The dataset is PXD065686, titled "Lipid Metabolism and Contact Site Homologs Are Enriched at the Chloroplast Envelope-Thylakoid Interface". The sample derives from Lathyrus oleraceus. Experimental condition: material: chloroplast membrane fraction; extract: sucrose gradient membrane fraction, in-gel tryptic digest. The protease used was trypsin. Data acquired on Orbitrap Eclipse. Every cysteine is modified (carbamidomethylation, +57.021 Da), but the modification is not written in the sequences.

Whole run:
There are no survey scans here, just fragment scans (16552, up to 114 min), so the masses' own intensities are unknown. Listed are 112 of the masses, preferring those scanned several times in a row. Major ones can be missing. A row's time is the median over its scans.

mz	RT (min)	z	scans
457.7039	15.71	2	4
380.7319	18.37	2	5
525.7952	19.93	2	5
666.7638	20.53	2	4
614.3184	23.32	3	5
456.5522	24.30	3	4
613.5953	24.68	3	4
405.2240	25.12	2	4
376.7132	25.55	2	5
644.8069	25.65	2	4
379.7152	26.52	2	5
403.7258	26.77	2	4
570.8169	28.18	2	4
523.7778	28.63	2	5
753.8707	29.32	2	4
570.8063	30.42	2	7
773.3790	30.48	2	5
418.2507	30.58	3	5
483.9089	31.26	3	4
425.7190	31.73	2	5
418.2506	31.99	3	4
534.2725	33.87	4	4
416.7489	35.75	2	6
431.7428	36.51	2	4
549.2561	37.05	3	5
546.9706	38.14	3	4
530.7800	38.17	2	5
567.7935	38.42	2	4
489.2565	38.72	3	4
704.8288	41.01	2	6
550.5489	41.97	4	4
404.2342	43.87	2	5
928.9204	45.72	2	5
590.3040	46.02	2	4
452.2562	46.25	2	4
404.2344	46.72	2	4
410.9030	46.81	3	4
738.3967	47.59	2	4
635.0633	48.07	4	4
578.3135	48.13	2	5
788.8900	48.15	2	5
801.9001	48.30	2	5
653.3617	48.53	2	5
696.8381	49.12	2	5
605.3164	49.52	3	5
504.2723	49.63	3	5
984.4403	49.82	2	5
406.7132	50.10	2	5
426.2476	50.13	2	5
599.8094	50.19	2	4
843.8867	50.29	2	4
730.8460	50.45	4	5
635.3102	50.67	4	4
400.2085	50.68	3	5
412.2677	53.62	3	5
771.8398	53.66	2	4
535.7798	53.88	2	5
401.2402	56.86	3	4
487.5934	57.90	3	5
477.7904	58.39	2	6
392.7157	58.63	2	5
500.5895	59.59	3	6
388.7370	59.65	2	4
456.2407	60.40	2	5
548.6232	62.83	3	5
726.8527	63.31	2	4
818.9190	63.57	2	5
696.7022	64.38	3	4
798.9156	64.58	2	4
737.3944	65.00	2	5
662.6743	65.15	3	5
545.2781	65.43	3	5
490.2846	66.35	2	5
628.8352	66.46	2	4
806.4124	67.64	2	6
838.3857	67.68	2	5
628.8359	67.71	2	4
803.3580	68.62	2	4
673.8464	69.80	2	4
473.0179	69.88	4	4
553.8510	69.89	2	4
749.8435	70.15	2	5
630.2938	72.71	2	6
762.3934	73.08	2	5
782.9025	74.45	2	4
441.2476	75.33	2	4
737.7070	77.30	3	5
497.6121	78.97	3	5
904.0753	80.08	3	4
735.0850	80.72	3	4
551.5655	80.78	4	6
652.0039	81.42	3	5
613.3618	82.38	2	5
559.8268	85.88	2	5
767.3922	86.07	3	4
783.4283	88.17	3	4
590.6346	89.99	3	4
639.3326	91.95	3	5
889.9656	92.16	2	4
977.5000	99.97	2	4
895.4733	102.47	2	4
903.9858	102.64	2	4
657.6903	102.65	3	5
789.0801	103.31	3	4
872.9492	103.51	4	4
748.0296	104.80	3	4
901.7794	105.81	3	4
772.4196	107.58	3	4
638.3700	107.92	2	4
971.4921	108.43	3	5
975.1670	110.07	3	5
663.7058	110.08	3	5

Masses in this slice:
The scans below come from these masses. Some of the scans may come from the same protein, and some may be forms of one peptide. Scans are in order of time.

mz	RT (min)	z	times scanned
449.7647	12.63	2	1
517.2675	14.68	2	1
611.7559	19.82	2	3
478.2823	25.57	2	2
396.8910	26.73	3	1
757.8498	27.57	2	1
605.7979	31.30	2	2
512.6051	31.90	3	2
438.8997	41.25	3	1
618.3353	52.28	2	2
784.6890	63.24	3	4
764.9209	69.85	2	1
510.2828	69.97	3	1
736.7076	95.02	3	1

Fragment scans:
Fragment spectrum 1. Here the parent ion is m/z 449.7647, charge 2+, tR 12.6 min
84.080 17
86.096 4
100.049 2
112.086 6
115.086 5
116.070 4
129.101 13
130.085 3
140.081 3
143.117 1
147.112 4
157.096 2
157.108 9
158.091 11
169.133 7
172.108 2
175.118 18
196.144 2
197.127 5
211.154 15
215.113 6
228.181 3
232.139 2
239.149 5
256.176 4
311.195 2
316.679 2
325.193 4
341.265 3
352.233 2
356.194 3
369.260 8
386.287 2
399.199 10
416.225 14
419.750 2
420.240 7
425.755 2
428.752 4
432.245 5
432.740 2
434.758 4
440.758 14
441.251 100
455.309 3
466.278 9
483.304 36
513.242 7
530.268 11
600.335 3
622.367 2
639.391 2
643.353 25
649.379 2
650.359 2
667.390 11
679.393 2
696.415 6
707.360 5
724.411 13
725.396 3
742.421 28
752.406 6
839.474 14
Proposed sequence: RVINPSGR (confidence 0.99)
Protein: Large ribosomal subunit protein uL15c (RPL15, P31165)
Annotated peaks:
84.080 17 ?
86.096 4 imm. L/I
100.049 2 ?
112.086 6 imm. R-NH3
115.086 5 ?
116.070 4 ?
129.101 13 ?
130.085 3 ?
140.081 3 ?
143.117 1 ?
147.112 4 ?
157.096 2 ?
157.108 9 y1-H2O
158.091 11 y1-NH3
169.133 7 ?
172.108 2 ?
175.118 18 y1
196.144 2 ?
197.127 5 ?
211.154 15 ?
215.113 6 y2-NH3
228.181 3 a2
232.139 2 y2
239.149 5 b2-NH3
256.176 4 b2
311.195 2 ?
316.679 2 ?
325.193 4 b6-H2O++
341.265 3 a3
352.233 2 b3-NH3
356.194 3 ?
369.260 8 b3
386.287 2 ?
399.199 10 y4-NH3
416.225 14 y4
419.750 2 ?
420.240 7 ?
425.755 2 ?
428.752 4 ?
432.245 5 ?
432.740 2 ?
434.758 4 ?
440.758 14 prec-H2O++
441.251 100 prec-NH3++
455.309 3 a4
466.278 9 b4-NH3
483.304 36 b4
513.242 7 y5-NH3
530.268 11 y5
600.335 3 ?
622.367 2 ?
639.391 2 a6
643.353 25 y6
649.379 2 b6-H2O
650.359 2 b6-NH3
667.390 11 b6
679.393 2 ?
696.415 6 a7
707.360 5 ?
724.411 13 b7
725.396 3 y7-NH3
742.421 28 y7
752.406 6 ?
839.474 14 ?

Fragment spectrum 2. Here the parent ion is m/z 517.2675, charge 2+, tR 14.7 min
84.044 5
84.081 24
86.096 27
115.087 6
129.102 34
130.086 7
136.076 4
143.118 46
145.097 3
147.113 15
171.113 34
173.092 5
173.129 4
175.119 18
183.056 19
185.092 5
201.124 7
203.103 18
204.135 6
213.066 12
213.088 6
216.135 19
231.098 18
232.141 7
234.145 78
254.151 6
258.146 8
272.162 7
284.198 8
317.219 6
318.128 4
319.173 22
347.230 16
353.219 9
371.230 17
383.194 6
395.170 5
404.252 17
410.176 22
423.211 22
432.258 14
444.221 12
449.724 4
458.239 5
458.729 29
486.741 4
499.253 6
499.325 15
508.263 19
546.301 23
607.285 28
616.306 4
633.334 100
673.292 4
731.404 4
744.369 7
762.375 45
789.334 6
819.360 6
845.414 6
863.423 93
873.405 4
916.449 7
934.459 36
Proposed sequence: VATESNLSGR (confidence 0.99)
Protein: mitochondrial processing peptidase (KIW84_034697, A0A9D4Y4M4)
Annotated peaks:
84.044 5 imm. E-H2O
84.081 24 ?
86.096 27 imm. L/I
115.087 6 ?
129.102 34 ?
130.086 7 ?
136.076 4 ?
143.118 46 a2
145.097 3 AT-CO internal
147.113 15 ?
171.113 34 b2
173.092 5 AT internal
173.129 4 LS-CO internal
175.119 18 y1
183.056 19 ?
185.092 5 ?
201.124 7 LS internal
203.103 18 TE-CO internal
204.135 6 ?
213.066 12 ?
213.088 6 TE-H2O internal
216.135 19 ?
231.098 18 TE internal
232.141 7 y2
234.145 78 ?
254.151 6 b3-H2O
258.146 8 LSG internal
272.162 7 b3
284.198 8 ?
317.219 6 ?
318.128 4 TES internal
319.173 22 y3
347.230 16 ?
353.219 9 ?
371.230 17 ?
383.194 6 b4-H2O
395.170 5 ?
404.252 17 ?
410.176 22 ?
423.211 22 y8-H2O++
432.258 14 y4
444.221 12 ?
449.724 4 ?
458.239 5 ?
458.729 29 y9-H2O++
486.741 4 ?
499.253 6 ?
499.325 15 ?
508.263 19 prec-H2O++
546.301 23 y5
607.285 28 ?
616.306 4 y6-NH3
633.334 100 y6
673.292 4 ?
731.404 4 ?
744.369 7 y7-H2O
762.375 45 y7
789.334 6 ?
819.360 6 ?
845.414 6 y8-H2O
863.423 93 y8
873.405 4 ?
916.449 7 y9-H2O
934.459 36 y9

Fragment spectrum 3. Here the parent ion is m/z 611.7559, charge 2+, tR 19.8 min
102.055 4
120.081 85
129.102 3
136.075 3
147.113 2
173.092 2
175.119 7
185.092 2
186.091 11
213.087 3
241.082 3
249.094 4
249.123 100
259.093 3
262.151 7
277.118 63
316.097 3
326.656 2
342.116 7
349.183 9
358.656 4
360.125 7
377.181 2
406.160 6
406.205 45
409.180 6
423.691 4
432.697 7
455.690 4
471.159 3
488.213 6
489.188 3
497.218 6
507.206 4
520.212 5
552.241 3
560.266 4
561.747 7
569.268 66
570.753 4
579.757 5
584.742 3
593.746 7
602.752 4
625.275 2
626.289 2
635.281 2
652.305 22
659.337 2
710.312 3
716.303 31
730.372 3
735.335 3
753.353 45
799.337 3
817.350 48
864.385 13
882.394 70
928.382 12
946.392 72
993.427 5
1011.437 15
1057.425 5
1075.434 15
Proposed sequence: FEETM[Oxidation]YGSSR (confidence 0.99)
Protein: Sedoheptulose-1,7-bisphosphatase, chloroplastic (KIW84_053711, A0A9D4WVP7)
Annotated peaks:
102.055 4 imm. E
120.081 85 imm. F
129.102 3 ?
136.075 3 imm. Y
147.113 2 ?
173.092 2 ?
175.119 7 y1
185.092 2 ?
186.091 11 ?
213.087 3 ?
241.082 3 EE-H2O internal
249.094 4 ?
249.123 100 a2
259.093 3 EE internal
262.151 7 y2
277.118 63 b2
316.097 3 ?
326.656 2 y6-CH4SO++
342.116 7 ?
349.183 9 y3
358.656 4 y6++
360.125 7 ?
377.181 2 y7-CH4SO++
406.160 6 b3
406.205 45 y4
409.180 6 y7++
423.691 4 ?
432.697 7 ?
455.690 4 ?
471.159 3 ?
488.213 6 ?
489.188 3 ?
497.218 6 ?
507.206 4 b4
520.212 5 ?
552.241 3 y5-NH3
560.266 4 ?
561.747 7 ?
569.268 66 y5
570.753 4 ?
579.757 5 prec-CH4SO++
584.742 3 ?
593.746 7 ?
602.752 4 prec-H2O++
625.275 2 ?
626.289 2 ?
635.281 2 ?
652.305 22 y6-CH4SO
659.337 2 ?
710.312 3 ?
716.303 31 y6
730.372 3 ?
735.335 3 ?
753.353 45 y7-CH4SO
799.337 3 y7-H2O
817.350 48 y7
864.385 13 ?
882.394 70 y8-CH4SO
928.382 12 y8-H2O
946.392 72 y8
993.427 5 ?
1011.437 15 y9-CH4SO
1057.425 5 y9-H2O
1075.434 15 y9

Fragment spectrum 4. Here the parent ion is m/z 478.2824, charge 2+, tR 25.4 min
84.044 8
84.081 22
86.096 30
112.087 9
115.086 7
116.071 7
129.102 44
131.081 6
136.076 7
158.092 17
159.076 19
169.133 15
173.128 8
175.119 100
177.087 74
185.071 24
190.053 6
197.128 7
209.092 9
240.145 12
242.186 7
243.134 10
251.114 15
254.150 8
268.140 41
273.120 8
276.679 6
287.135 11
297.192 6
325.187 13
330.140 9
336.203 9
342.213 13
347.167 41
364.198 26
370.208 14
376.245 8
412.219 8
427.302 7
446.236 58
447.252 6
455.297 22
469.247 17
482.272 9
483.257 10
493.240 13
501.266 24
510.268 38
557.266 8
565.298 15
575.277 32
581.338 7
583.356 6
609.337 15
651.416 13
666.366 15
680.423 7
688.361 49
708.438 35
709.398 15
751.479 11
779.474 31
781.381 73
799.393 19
Proposed sequence: LKGGVPVGASA (confidence 0.99)
Protein: Sedoheptulose-1,7-bisphosphatase, chloroplastic (KIW84_053711, A0A9D4WVP7)
Annotated peaks:
84.044 8 ?
84.081 22 imm. K-NH3
86.096 30 imm. L/I
112.087 9 ?
115.086 7 ?
116.071 7 ?
129.102 44 ?
131.081 6 ?
136.076 7 ?
158.092 17 ?
159.076 19 y2-H2O
169.133 15 ?
173.128 8 ?
175.119 100 ?
177.087 74 y2
185.071 24 ?
190.053 6 ?
197.128 7 ?
209.092 9 ?
240.145 12 ?
242.186 7 b2
243.134 10 ?
251.114 15 ?
254.150 8 GVP internal
268.140 41 ?
273.120 8 ?
276.679 6 b6++
287.135 11 y4-H2O
297.192 6 ?
325.187 13 PVGA internal
330.140 9 ?
336.203 9 ?
342.213 13 KGGV internal
347.167 41 ?
364.198 26 ?
370.208 14 ?
376.245 8 ?
412.219 8 PVGAS internal
427.302 7 a5
446.236 58 ?
447.252 6 ?
455.297 22 b5
469.247 17 ?
482.272 9 ?
483.257 10 y6-H2O
493.240 13 ?
501.266 24 y6
510.268 38 ?
557.266 8 ?
565.298 15 ?
575.277 32 ?
581.338 7 ?
583.356 6 ?
609.337 15 ?
651.416 13 b7
666.366 15 ?
680.423 7 ?
688.361 49 ?
708.438 35 b8
709.398 15 ?
751.479 11 a9
779.474 31 b9
781.381 73 ?
799.393 19 ?

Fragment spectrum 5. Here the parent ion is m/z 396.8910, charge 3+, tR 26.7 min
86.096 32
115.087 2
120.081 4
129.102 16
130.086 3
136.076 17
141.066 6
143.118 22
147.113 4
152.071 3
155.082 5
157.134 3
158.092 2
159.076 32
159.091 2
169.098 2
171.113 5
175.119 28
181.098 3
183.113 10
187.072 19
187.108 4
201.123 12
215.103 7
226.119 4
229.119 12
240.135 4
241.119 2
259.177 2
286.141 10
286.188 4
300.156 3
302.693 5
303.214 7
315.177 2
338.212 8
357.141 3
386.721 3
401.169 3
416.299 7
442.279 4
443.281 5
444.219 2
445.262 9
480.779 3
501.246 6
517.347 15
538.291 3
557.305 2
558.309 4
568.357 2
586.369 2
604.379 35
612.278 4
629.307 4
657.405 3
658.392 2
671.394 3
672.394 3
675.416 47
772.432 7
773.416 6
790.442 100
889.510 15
Proposed sequence: IDAVDASTIKR (confidence 0.99)
Protein: mitochondrial processing peptidase (KIW84_034697, A0A9D4Y4M4)
Annotated peaks:
86.096 32 imm. L/I
115.087 2 ?
120.081 4 ?
129.102 16 ?
130.086 3 ?
136.076 17 ?
141.066 6 AS-H2O internal
143.118 22 AV-CO internal
147.113 4 ?
152.071 3 ?
155.082 5 ?
157.134 3 ?
158.092 2 y1-NH3
159.076 32 AS internal
159.091 2 ?
169.098 2 ?
171.113 5 AV internal
175.119 28 y1
181.098 3 ?
183.113 10 ?
187.072 19 DA internal
187.108 4 VD-CO internal
201.123 12 a2
215.103 7 VD internal
226.119 4 ?
229.119 12 b2
240.135 4 ?
241.119 2 ?
259.177 2 y4++
286.141 10 DAV internal
286.188 4 y2-NH3
300.156 3 b3
302.693 5 y5++
303.214 7 y2
315.177 2 ?
338.212 8 y6++
357.141 3 ?
386.721 3 y7-H2O++
401.169 3 DAVD internal
416.299 7 y3
442.279 4 ?
443.281 5 ?
444.219 2 ?
445.262 9 y8++
480.779 3 y9++
501.246 6 ?
517.347 15 y4
538.291 3 y10++
557.305 2 ?
558.309 4 ?
568.357 2 ?
586.369 2 y5-H2O
604.379 35 y5
612.278 4 ?
629.307 4 ?
657.405 3 y6-H2O
658.392 2 y6-NH3
671.394 3 ?
672.394 3 ?
675.416 47 y6
772.432 7 y7-H2O
773.416 6 y7-NH3
790.442 100 y7
889.510 15 y8

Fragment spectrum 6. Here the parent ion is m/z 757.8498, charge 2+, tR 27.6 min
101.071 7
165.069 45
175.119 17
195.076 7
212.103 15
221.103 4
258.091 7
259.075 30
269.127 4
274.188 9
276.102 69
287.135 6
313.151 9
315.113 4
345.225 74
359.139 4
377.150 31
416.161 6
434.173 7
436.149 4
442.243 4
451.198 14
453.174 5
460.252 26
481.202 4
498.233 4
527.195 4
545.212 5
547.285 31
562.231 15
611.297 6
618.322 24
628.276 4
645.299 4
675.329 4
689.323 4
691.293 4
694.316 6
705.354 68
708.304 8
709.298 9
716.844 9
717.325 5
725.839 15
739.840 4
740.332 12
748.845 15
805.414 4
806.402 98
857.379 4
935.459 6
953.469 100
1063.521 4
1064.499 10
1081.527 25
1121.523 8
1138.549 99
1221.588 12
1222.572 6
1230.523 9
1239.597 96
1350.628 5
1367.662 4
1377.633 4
Proposed sequence: M[Oxidation]QTGQFTSASN[Deamidated]AVR (confidence 0.99)
Protein: S-adenosylmethionine carrier 1 (KIW84_071365, A0A9D4ZUQ4)
Annotated peaks:
101.071 7 imm. Q
165.069 45 ?
175.119 17 y1
195.076 7 ?
212.103 15 b2-CH4SO
221.103 4 ?
258.091 7 b2-H2O
259.075 30 b2-NH3
269.127 4 QTG-H2O internal
274.188 9 y2
276.102 69 b2
287.135 6 QTG internal
313.151 9 b3-CH4SO
315.113 4 ?
345.225 74 y3
359.139 4 b3-H2O
377.150 31 b3
416.161 6 b4-H2O
434.173 7 b4
436.149 4 ?
442.243 4 y4-H2O
451.198 14 ?
453.174 5 ?
460.252 26 y4
481.202 4 ?
498.233 4 b5-CH4SO
527.195 4 ?
545.212 5 ?
547.285 31 y5
562.231 15 b5
611.297 6 y12-H2O++
618.322 24 y6
628.276 4 ?
645.299 4 b6-CH4SO
675.329 4 y13-H2O++
689.323 4 ?
691.293 4 b6-H2O
694.316 6 ?
705.354 68 y7
708.304 8 ?
709.298 9 b6
716.844 9 ?
717.325 5 ?
725.839 15 ?
739.840 4 ?
740.332 12 ?
748.845 15 prec-H2O++
805.414 4 ?
806.402 98 y8
857.379 4 ?
935.459 6 y9-H2O
953.469 100 y9
1063.521 4 y10-H2O
1064.499 10 y10-NH3
1081.527 25 y10
1121.523 8 y11-NH3
1138.549 99 y11
1221.588 12 y12-H2O
1222.572 6 y12-NH3
1230.523 9 ?
1239.597 96 y12
1350.628 5 y13-NH3
1367.662 4 y13
1377.633 4 ?

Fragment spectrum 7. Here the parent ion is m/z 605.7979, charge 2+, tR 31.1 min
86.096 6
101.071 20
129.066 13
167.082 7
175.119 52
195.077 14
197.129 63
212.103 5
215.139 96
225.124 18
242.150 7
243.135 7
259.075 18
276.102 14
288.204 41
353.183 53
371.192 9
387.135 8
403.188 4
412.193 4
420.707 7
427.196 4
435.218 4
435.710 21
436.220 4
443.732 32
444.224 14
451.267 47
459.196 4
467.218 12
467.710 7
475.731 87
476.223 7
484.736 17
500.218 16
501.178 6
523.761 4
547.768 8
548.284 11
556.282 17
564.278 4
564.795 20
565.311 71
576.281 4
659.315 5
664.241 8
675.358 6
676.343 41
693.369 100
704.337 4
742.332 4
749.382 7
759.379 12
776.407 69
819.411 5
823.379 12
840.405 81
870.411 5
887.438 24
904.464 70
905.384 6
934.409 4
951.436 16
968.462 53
Proposed sequence: EIQM[Oxidation]QNYLR (confidence 0.99)
Protein: Uroporphyrin-III C-methyltransferase (KIW84_071672, A0A9D4VL64)
Annotated peaks:
86.096 6 imm. L/I
101.071 20 imm. Q
129.066 13 ?
167.082 7 ?
175.119 52 y1
195.077 14 ?
197.129 63 ?
212.103 5 ?
215.139 96 a2
225.124 18 b2-H2O
242.150 7 IQ internal
243.135 7 b2
259.075 18 ?
276.102 14 QM[Oxidation] internal
288.204 41 y2
353.183 53 b3-H2O
371.192 9 b3
387.135 8 ?
403.188 4 ?
412.193 4 y6-NH3++
420.707 7 y6++
427.196 4 ?
435.218 4 ?
435.710 21 ?
436.220 4 ?
443.732 32 ?
444.224 14 ?
451.267 47 y3
459.196 4 ?
467.218 12 ?
467.710 7 ?
475.731 87 ?
476.223 7 y7-NH3++
484.736 17 y7++
500.218 16 b4-H2O
501.178 6 ?
523.761 4 ?
547.768 8 ?
548.284 11 y4-NH3
556.282 17 ?
564.278 4 ?
564.795 20 ?
565.311 71 y4
576.281 4 ?
659.315 5 ?
664.241 8 ?
675.358 6 ?
676.343 41 y5-NH3
693.369 100 y5
704.337 4 ?
742.332 4 ?
749.382 7 ?
759.379 12 ?
776.407 69 y6-CH4SO
819.411 5 ?
823.379 12 y6-NH3
840.405 81 y6
870.411 5 ?
887.438 24 ?
904.464 70 y7-CH4SO
905.384 6 b7-H2O
934.409 4 ?
951.436 16 y7-NH3
968.462 53 y7

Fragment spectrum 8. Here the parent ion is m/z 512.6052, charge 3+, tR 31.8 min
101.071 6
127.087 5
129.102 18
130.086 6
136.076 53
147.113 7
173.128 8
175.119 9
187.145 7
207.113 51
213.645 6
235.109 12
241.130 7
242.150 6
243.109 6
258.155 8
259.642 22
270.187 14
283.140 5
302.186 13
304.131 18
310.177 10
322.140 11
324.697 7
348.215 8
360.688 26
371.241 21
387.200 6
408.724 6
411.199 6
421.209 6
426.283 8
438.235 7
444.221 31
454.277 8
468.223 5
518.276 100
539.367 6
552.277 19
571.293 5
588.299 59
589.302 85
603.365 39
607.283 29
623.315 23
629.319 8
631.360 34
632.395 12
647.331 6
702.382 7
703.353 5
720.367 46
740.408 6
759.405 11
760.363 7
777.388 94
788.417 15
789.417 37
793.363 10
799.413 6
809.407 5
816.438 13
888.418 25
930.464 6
Proposed sequence: TRLM[Oxidation]IQGPANQYK (confidence 0.99)
Protein: S-adenosylmethionine carrier 1 (KIW84_071365, A0A9D4ZUQ4)
Annotated peaks:
101.071 6 imm. Q
127.087 5 ?
129.102 18 y1-H2O
130.086 6 y1-NH3
136.076 53 imm. Y
147.113 7 y1
173.128 8 ?
175.119 9 ?
187.145 7 ?
207.113 51 ?
213.645 6 ?
235.109 12 ?
241.130 7 b2-NH3
242.150 6 IQ internal
243.109 6 NQ internal
258.155 8 b2
259.642 22 b4++
270.187 14 ?
283.140 5 QGP internal
302.186 13 ?
304.131 18 ?
310.177 10 y2
322.140 11 ?
324.697 7 ?
348.215 8 ?
360.688 26 y6++
371.241 21 b3
387.200 6 ?
408.724 6 b7++
411.199 6 PANQ internal
421.209 6 y3-NH3
426.283 8 ?
438.235 7 y3
444.221 31 ?
454.277 8 b4-CH4SO
468.223 5 ?
518.276 100 b4
539.367 6 ?
552.277 19 y4
571.293 5 ?
588.299 59 ?
589.302 85 ?
603.365 39 a5
607.283 29 ?
623.315 23 y5
629.319 8 ?
631.360 34 b5
632.395 12 ?
647.331 6 ?
702.382 7 ?
703.353 5 ?
720.367 46 y6
740.408 6 ?
759.405 11 ?
760.363 7 y7-NH3
777.388 94 y7
788.417 15 ?
789.417 37 ?
793.363 10 ?
799.413 6 b7-NH3
809.407 5 ?
816.438 13 b7
888.418 25 y8-NH3
930.464 6 ?
Looks chimeric with: KVASSSSPWYGPDR, 3+, precursor 512.92. Ions: 175.119 [y1] | 387.200 [y3] | 444.221 [y4] | 607.283 [y5] | 647.331 [b7] | 793.363 [y6] | 930.464 [b9]

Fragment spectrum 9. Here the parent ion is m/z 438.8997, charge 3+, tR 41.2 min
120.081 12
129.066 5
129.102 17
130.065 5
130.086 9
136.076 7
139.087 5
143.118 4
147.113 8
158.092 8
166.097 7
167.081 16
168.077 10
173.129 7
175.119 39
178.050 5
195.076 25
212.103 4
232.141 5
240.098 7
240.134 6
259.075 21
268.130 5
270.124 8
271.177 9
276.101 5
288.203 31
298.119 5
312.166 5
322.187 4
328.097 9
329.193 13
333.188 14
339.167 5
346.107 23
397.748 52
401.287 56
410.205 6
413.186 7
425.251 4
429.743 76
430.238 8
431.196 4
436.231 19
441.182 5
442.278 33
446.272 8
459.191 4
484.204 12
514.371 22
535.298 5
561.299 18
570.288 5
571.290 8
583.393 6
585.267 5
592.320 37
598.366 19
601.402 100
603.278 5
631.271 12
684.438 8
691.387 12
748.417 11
Proposed sequence: EQVAAAM[Oxidation]GVLGPR (confidence 0.99)
Protein: Sedoheptulose-1,7-bisphosphatase, chloroplastic (KIW84_053711, A0A9D4WVP7)
Annotated peaks:
120.081 12 ?
129.066 5 ?
129.102 17 ?
130.065 5 ?
130.086 9 ?
136.076 7 ?
139.087 5 ?
143.118 4 ?
147.113 8 ?
158.092 8 y1-NH3
166.097 7 ?
167.081 16 ?
168.077 10 ?
173.129 7 ?
175.119 39 y1
178.050 5 ?
195.076 25 ?
212.103 4 ?
232.141 5 ?
240.098 7 b2-H2O
240.134 6 ?
259.075 21 ?
268.130 5 ?
270.124 8 ?
271.177 9 y5++
276.101 5 ?
288.203 31 ?
298.119 5 ?
312.166 5 y3-NH3
322.187 4 ?
328.097 9 ?
329.193 13 y3
333.188 14 ?
339.167 5 b3-H2O
346.107 23 ?
397.748 52 ?
401.287 56 ?
410.205 6 b4-H2O
413.186 7 ?
425.251 4 y4-NH3
429.743 76 ?
430.238 8 ?
431.196 4 ?
436.231 19 ?
441.182 5 ?
442.278 33 y4
446.272 8 ?
459.191 4 ?
484.204 12 ?
514.371 22 ?
535.298 5 ?
561.299 18 ?
570.288 5 b6
571.290 8 ?
583.393 6 ?
585.267 5 ?
592.320 37 ?
598.366 19 y6
601.402 100 ?
603.278 5 ?
631.271 12 ?
684.438 8 ?
691.387 12 ?
748.417 11 ?

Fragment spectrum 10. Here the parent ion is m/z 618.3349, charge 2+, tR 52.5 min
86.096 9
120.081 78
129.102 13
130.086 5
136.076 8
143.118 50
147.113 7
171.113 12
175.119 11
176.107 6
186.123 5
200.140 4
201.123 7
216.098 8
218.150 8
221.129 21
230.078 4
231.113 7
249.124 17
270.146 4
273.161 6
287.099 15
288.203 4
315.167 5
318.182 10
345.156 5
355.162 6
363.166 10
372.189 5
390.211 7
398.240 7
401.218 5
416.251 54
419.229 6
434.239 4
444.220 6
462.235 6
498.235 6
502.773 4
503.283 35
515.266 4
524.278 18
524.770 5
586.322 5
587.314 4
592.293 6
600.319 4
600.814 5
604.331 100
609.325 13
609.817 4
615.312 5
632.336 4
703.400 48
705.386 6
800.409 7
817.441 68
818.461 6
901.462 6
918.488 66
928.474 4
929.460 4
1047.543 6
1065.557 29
Proposed sequence: GIFTNVTSPTAK (confidence 0.99)
Protein: Sedoheptulose-1,7-bisphosphatase, chloroplastic (KIW84_053711, A0A9D4WVP7)
Annotated peaks:
86.096 9 imm. L/I
120.081 78 imm. F
129.102 13 y1-H2O
130.086 5 y1-NH3
136.076 8 ?
143.118 50 a2
147.113 7 y1
171.113 12 b2
175.119 11 ?
176.107 6 ?
186.123 5 ?
200.140 4 y2-H2O
201.123 7 y2-NH3
216.098 8 TN internal
218.150 8 y2
221.129 21 FT-CO internal
230.078 4 ?
231.113 7 FT-H2O internal
249.124 17 FT internal
270.146 4 PTA internal
273.161 6 ?
287.099 15 ?
288.203 4 ?
315.167 5 TNV internal
318.182 10 b3
345.156 5 FTN-H2O internal
355.162 6 ?
363.166 10 FTN internal
372.189 5 ?
390.211 7 ?
398.240 7 y4-H2O
401.218 5 b4-H2O
416.251 54 y4
419.229 6 b4
434.239 4 ?
444.220 6 ?
462.235 6 FTNV internal
498.235 6 ?
502.773 4 ?
503.283 35 y5
515.266 4 b5-H2O
524.278 18 y10-H2O++
524.770 5 y10-NH3++
586.322 5 y6-H2O
587.314 4 ?
592.293 6 ?
600.319 4 ?
600.814 5 ?
604.331 100 y6
609.325 13 prec-H2O++
609.817 4 prec-NH3++
615.312 5 b6-NH3
632.336 4 b6
703.400 48 y7
705.386 6 ?
800.409 7 y8-NH3
817.441 68 y8
818.461 6 ?
901.462 6 y9-NH3
918.488 66 y9
928.474 4 ?
929.460 4 ?
1047.543 6 y10-H2O
1065.557 29 y10

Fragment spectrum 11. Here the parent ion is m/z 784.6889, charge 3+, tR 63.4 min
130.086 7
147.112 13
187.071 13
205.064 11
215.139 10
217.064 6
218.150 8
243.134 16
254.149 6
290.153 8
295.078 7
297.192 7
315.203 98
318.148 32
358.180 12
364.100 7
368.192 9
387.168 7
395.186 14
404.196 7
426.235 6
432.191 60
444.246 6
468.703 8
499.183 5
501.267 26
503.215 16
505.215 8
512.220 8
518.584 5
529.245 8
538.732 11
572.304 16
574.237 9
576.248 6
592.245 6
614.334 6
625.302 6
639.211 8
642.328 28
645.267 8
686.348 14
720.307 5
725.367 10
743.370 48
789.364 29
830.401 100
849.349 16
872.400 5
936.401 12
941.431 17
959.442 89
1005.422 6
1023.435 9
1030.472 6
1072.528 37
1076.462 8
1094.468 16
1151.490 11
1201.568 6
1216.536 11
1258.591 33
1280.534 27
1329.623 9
Proposed sequence: no peptide assigned

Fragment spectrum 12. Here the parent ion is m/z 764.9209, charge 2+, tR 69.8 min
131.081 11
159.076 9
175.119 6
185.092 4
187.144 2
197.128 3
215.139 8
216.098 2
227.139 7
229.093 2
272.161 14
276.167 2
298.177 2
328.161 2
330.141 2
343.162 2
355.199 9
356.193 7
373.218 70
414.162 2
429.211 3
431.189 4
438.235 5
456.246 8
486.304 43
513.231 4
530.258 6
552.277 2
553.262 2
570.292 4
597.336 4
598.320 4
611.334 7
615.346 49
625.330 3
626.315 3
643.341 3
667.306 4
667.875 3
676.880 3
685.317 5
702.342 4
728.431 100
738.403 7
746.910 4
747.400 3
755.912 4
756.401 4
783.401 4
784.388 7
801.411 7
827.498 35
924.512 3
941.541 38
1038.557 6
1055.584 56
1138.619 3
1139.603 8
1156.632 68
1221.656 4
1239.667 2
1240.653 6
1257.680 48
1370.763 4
Proposed sequence: SALTTNNVIELPTR (confidence 0.99)
Protein: Protein hhl1 (KIW84_052824, A0A9D4WT78)
Annotated peaks:
131.081 11 a2
159.076 9 b2
175.119 6 y1
185.092 4 ?
187.144 2 LT-CO internal
197.128 3 LT-H2O internal
215.139 8 LT internal
216.098 2 TN internal
227.139 7 ?
229.093 2 NN internal
272.161 14 b3
276.167 2 y2
298.177 2 ?
328.161 2 NNV internal
330.141 2 TNN internal
343.162 2 ?
355.199 9 b4-H2O
356.193 7 y3-NH3
373.218 70 y3
414.162 2 ?
429.211 3 TNNV internal
431.189 4 TTNN internal
438.235 5 ?
456.246 8 b5-H2O
486.304 43 y4
513.231 4 ?
530.258 6 ?
552.277 2 ?
553.262 2 ?
570.292 4 b6-H2O
597.336 4 y5-H2O
598.320 4 y5-NH3
611.334 7 ?
615.346 49 y5
625.330 3 ?
626.315 3 ?
643.341 3 ?
667.306 4 ?
667.875 3 ?
676.880 3 y12-H2O++
685.317 5 b7-NH3
702.342 4 b7
728.431 100 y6
738.403 7 ?
746.910 4 ?
747.400 3 ?
755.912 4 prec-H2O++
756.401 4 prec-NH3++
783.401 4 b8-H2O
784.388 7 b8-NH3
801.411 7 b8
827.498 35 y7
924.512 3 y8-NH3
941.541 38 y8
1038.557 6 y9-NH3
1055.584 56 y9
1138.619 3 b11-H2O
1139.603 8 b11-NH3
1156.632 68 b11
1221.656 4 ?
1239.667 2 y11-H2O
1240.653 6 y11-NH3
1257.680 48 y11
1370.763 4 y12

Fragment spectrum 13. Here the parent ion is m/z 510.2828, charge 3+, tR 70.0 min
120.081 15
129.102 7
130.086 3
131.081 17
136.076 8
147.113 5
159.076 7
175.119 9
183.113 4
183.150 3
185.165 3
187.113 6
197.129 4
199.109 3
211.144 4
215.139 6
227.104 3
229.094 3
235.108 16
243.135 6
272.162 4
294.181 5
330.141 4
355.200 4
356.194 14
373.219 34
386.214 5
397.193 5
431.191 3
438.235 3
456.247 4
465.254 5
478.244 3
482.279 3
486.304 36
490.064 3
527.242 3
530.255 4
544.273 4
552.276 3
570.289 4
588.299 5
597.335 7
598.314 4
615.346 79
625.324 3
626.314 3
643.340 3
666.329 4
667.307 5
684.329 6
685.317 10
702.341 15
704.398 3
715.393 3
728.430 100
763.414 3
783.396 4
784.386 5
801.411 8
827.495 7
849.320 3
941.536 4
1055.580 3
Same neutral mass as scan 12, at another charge and at about the same time. Shared peaks include that scan's y1, y3, y4, y5, y6, y7, y8 and y9.
Proposed sequence: SALTTNNVIELPTR (confidence 0.99)
Protein: Protein hhl1 (KIW84_052824, A0A9D4WT78)
Annotated peaks:
120.081 15 ?
129.102 7 ?
130.086 3 ?
131.081 17 a2
136.076 8 ?
147.113 5 ?
159.076 7 b2
175.119 9 y1
183.113 4 ?
183.150 3 LP-CO internal
185.165 3 ?
187.113 6 y3++
197.129 4 LT-H2O internal
199.109 3 PT internal
211.144 4 LP internal
215.139 6 LT internal
227.104 3 ?
229.094 3 NN internal
235.108 16 ?
243.135 6 IE internal
272.162 4 b3
294.181 5 ?
330.141 4 TNN internal
355.200 4 b4-H2O
356.194 14 y3-NH3
373.219 34 y3
386.214 5 ?
397.193 5 ?
431.191 3 TTNN internal
438.235 3 ?
456.247 4 b5-H2O
465.254 5 ?
478.244 3 ?
482.279 3 ?
486.304 36 y4
490.064 3 ?
527.242 3 ?
530.255 4 ?
544.273 4 ?
552.276 3 ?
570.289 4 b6-H2O
588.299 5 b6
597.335 7 y5-H2O
598.314 4 y5-NH3
615.346 79 y5
625.324 3 ?
626.314 3 ?
643.340 3 ?
666.329 4 ?
667.307 5 ?
684.329 6 b7-H2O
685.317 10 b7-NH3
702.341 15 b7
704.398 3 ?
715.393 3 ?
728.430 100 y6
763.414 3 ?
783.396 4 b8-H2O
784.386 5 b8-NH3
801.411 8 b8
827.495 7 y7
849.320 3 ?
941.536 4 y8
1055.580 3 y9

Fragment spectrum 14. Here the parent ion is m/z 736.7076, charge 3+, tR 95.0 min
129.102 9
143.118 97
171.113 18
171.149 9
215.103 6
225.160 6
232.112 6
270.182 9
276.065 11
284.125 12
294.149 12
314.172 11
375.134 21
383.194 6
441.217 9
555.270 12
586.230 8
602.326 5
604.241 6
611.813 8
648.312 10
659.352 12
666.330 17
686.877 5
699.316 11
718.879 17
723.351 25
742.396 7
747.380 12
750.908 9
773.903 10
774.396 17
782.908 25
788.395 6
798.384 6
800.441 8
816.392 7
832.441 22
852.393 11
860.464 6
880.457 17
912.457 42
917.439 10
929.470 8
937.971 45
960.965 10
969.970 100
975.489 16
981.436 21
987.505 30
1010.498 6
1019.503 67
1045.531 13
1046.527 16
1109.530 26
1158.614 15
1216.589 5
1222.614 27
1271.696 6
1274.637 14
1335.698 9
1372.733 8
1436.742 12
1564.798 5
Proposed sequence: GIVDCVQTIIKEEGPGAFM[Oxidation]K (confidence 0.99)
Protein: S-adenosylmethionine carrier 1 (KIW84_071365, A0A9D4ZUQ4)
Annotated peaks:
129.102 9 y1-H2O
143.118 97 a2
171.113 18 b2
171.149 9 ?
215.103 6 VD internal
225.160 6 ?
232.112 6 ?
270.182 9 b3
276.065 11 DC internal
284.125 12 EGP internal
294.149 12 y2
314.172 11 ?
375.134 21 VDC internal
383.194 6 ?
441.217 9 y3
555.270 12 y10++
586.230 8 ?
602.326 5 ?
604.241 6 ?
611.813 8 y11++
648.312 10 ?
659.352 12 y12-H2O++
666.330 17 y6
686.877 5 y13-CH4SO++
699.316 11 ?
718.879 17 y13++
723.351 25 y7
742.396 7 ?
747.380 12 ?
750.908 9 y14-CH4SO++
773.903 10 y14-H2O++
774.396 17 y14-NH3++
782.908 25 y14++
788.395 6 y8-CH4SO
798.384 6 ?
800.441 8 y15-CH4SO++
816.392 7 ?
832.441 22 y15++
852.393 11 y8
860.464 6 ?
880.457 17 y16-CH4SO++
912.457 42 y16++
917.439 10 y9-CH4SO
929.470 8 ?
937.971 45 y17-CH4SO++
960.965 10 y17-H2O++
969.970 100 y17++
975.489 16 ?
981.436 21 y9
987.505 30 y18-CH4SO++
1010.498 6 y18-H2O++
1019.503 67 y18++
1045.531 13 y10-CH4SO
1046.527 16 y10-CH4SO isotope
1109.530 26 y10
1158.614 15 y11-CH4SO
1216.589 5 ?
1222.614 27 y11
1271.696 6 y12-CH4SO
1274.637 14 ?
1335.698 9 y12
1372.733 8 ?
1436.742 12 y13
1564.798 5 y14

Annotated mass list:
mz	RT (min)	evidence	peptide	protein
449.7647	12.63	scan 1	RVINPSGR	RPL15
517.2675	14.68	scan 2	VATESNLSGR	mitochondrial processing peptidase (A0A9D4Y4M4)
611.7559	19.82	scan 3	FEETM[Oxidation]YGSSR	Sedoheptulose-1,7-bisphosphatase, chloroplastic (A0A9D4WVP7)
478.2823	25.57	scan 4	LKGGVPVGASA	Sedoheptulose-1,7-bisphosphatase, chloroplastic (A0A9D4WVP7)
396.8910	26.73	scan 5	IDAVDASTIKR	mitochondrial processing peptidase (A0A9D4Y4M4)
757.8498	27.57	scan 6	M[Oxidation]QTGQFTSASN[Deamidated]AVR	S-adenosylmethionine carrier 1 (A0A9D4ZUQ4)
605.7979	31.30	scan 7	EIQM[Oxidation]QNYLR	Uroporphyrin-III C-methyltransferase (A0A9D4VL64)
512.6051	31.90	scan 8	TRLM[Oxidation]IQGPANQYK	S-adenosylmethionine carrier 1 (A0A9D4ZUQ4)
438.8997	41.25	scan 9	EQVAAAM[Oxidation]GVLGPR	Sedoheptulose-1,7-bisphosphatase, chloroplastic (A0A9D4WVP7)
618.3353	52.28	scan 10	GIFTNVTSPTAK	Sedoheptulose-1,7-bisphosphatase, chloroplastic (A0A9D4WVP7)
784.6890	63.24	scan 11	no label	-
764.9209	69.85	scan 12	SALTTNNVIELPTR	Protein hhl1 (A0A9D4WT78)
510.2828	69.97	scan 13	SALTTNNVIELPTR	Protein hhl1 (A0A9D4WT78)
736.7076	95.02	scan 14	GIVDCVQTIIKEEGPGAFM[Oxidation]K	S-adenosylmethionine carrier 1 (A0A9D4ZUQ4)

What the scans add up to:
- Scans 2 and 5: 2 peptides of mitochondrial processing peptidase (KIW84_034697, A0A9D4Y4M4). These scans cover residues 109-118 and 485-495 of its 532 residues.
- Scans 3, 4, 9 and 10: 4 peptides of Sedoheptulose-1,7-bisphosphatase, chloroplastic (KIW84_053711, A0A9D4WVP7). These scans cover residues 203-215, 301-312 and 367-387 of its 387 residues.
- Scans 6, 8 and 14: 3 peptides of S-adenosylmethionine carrier 1 (KIW84_071365, A0A9D4ZUQ4). These scans cover residues 158-171 and 247-279 of its 324 residues.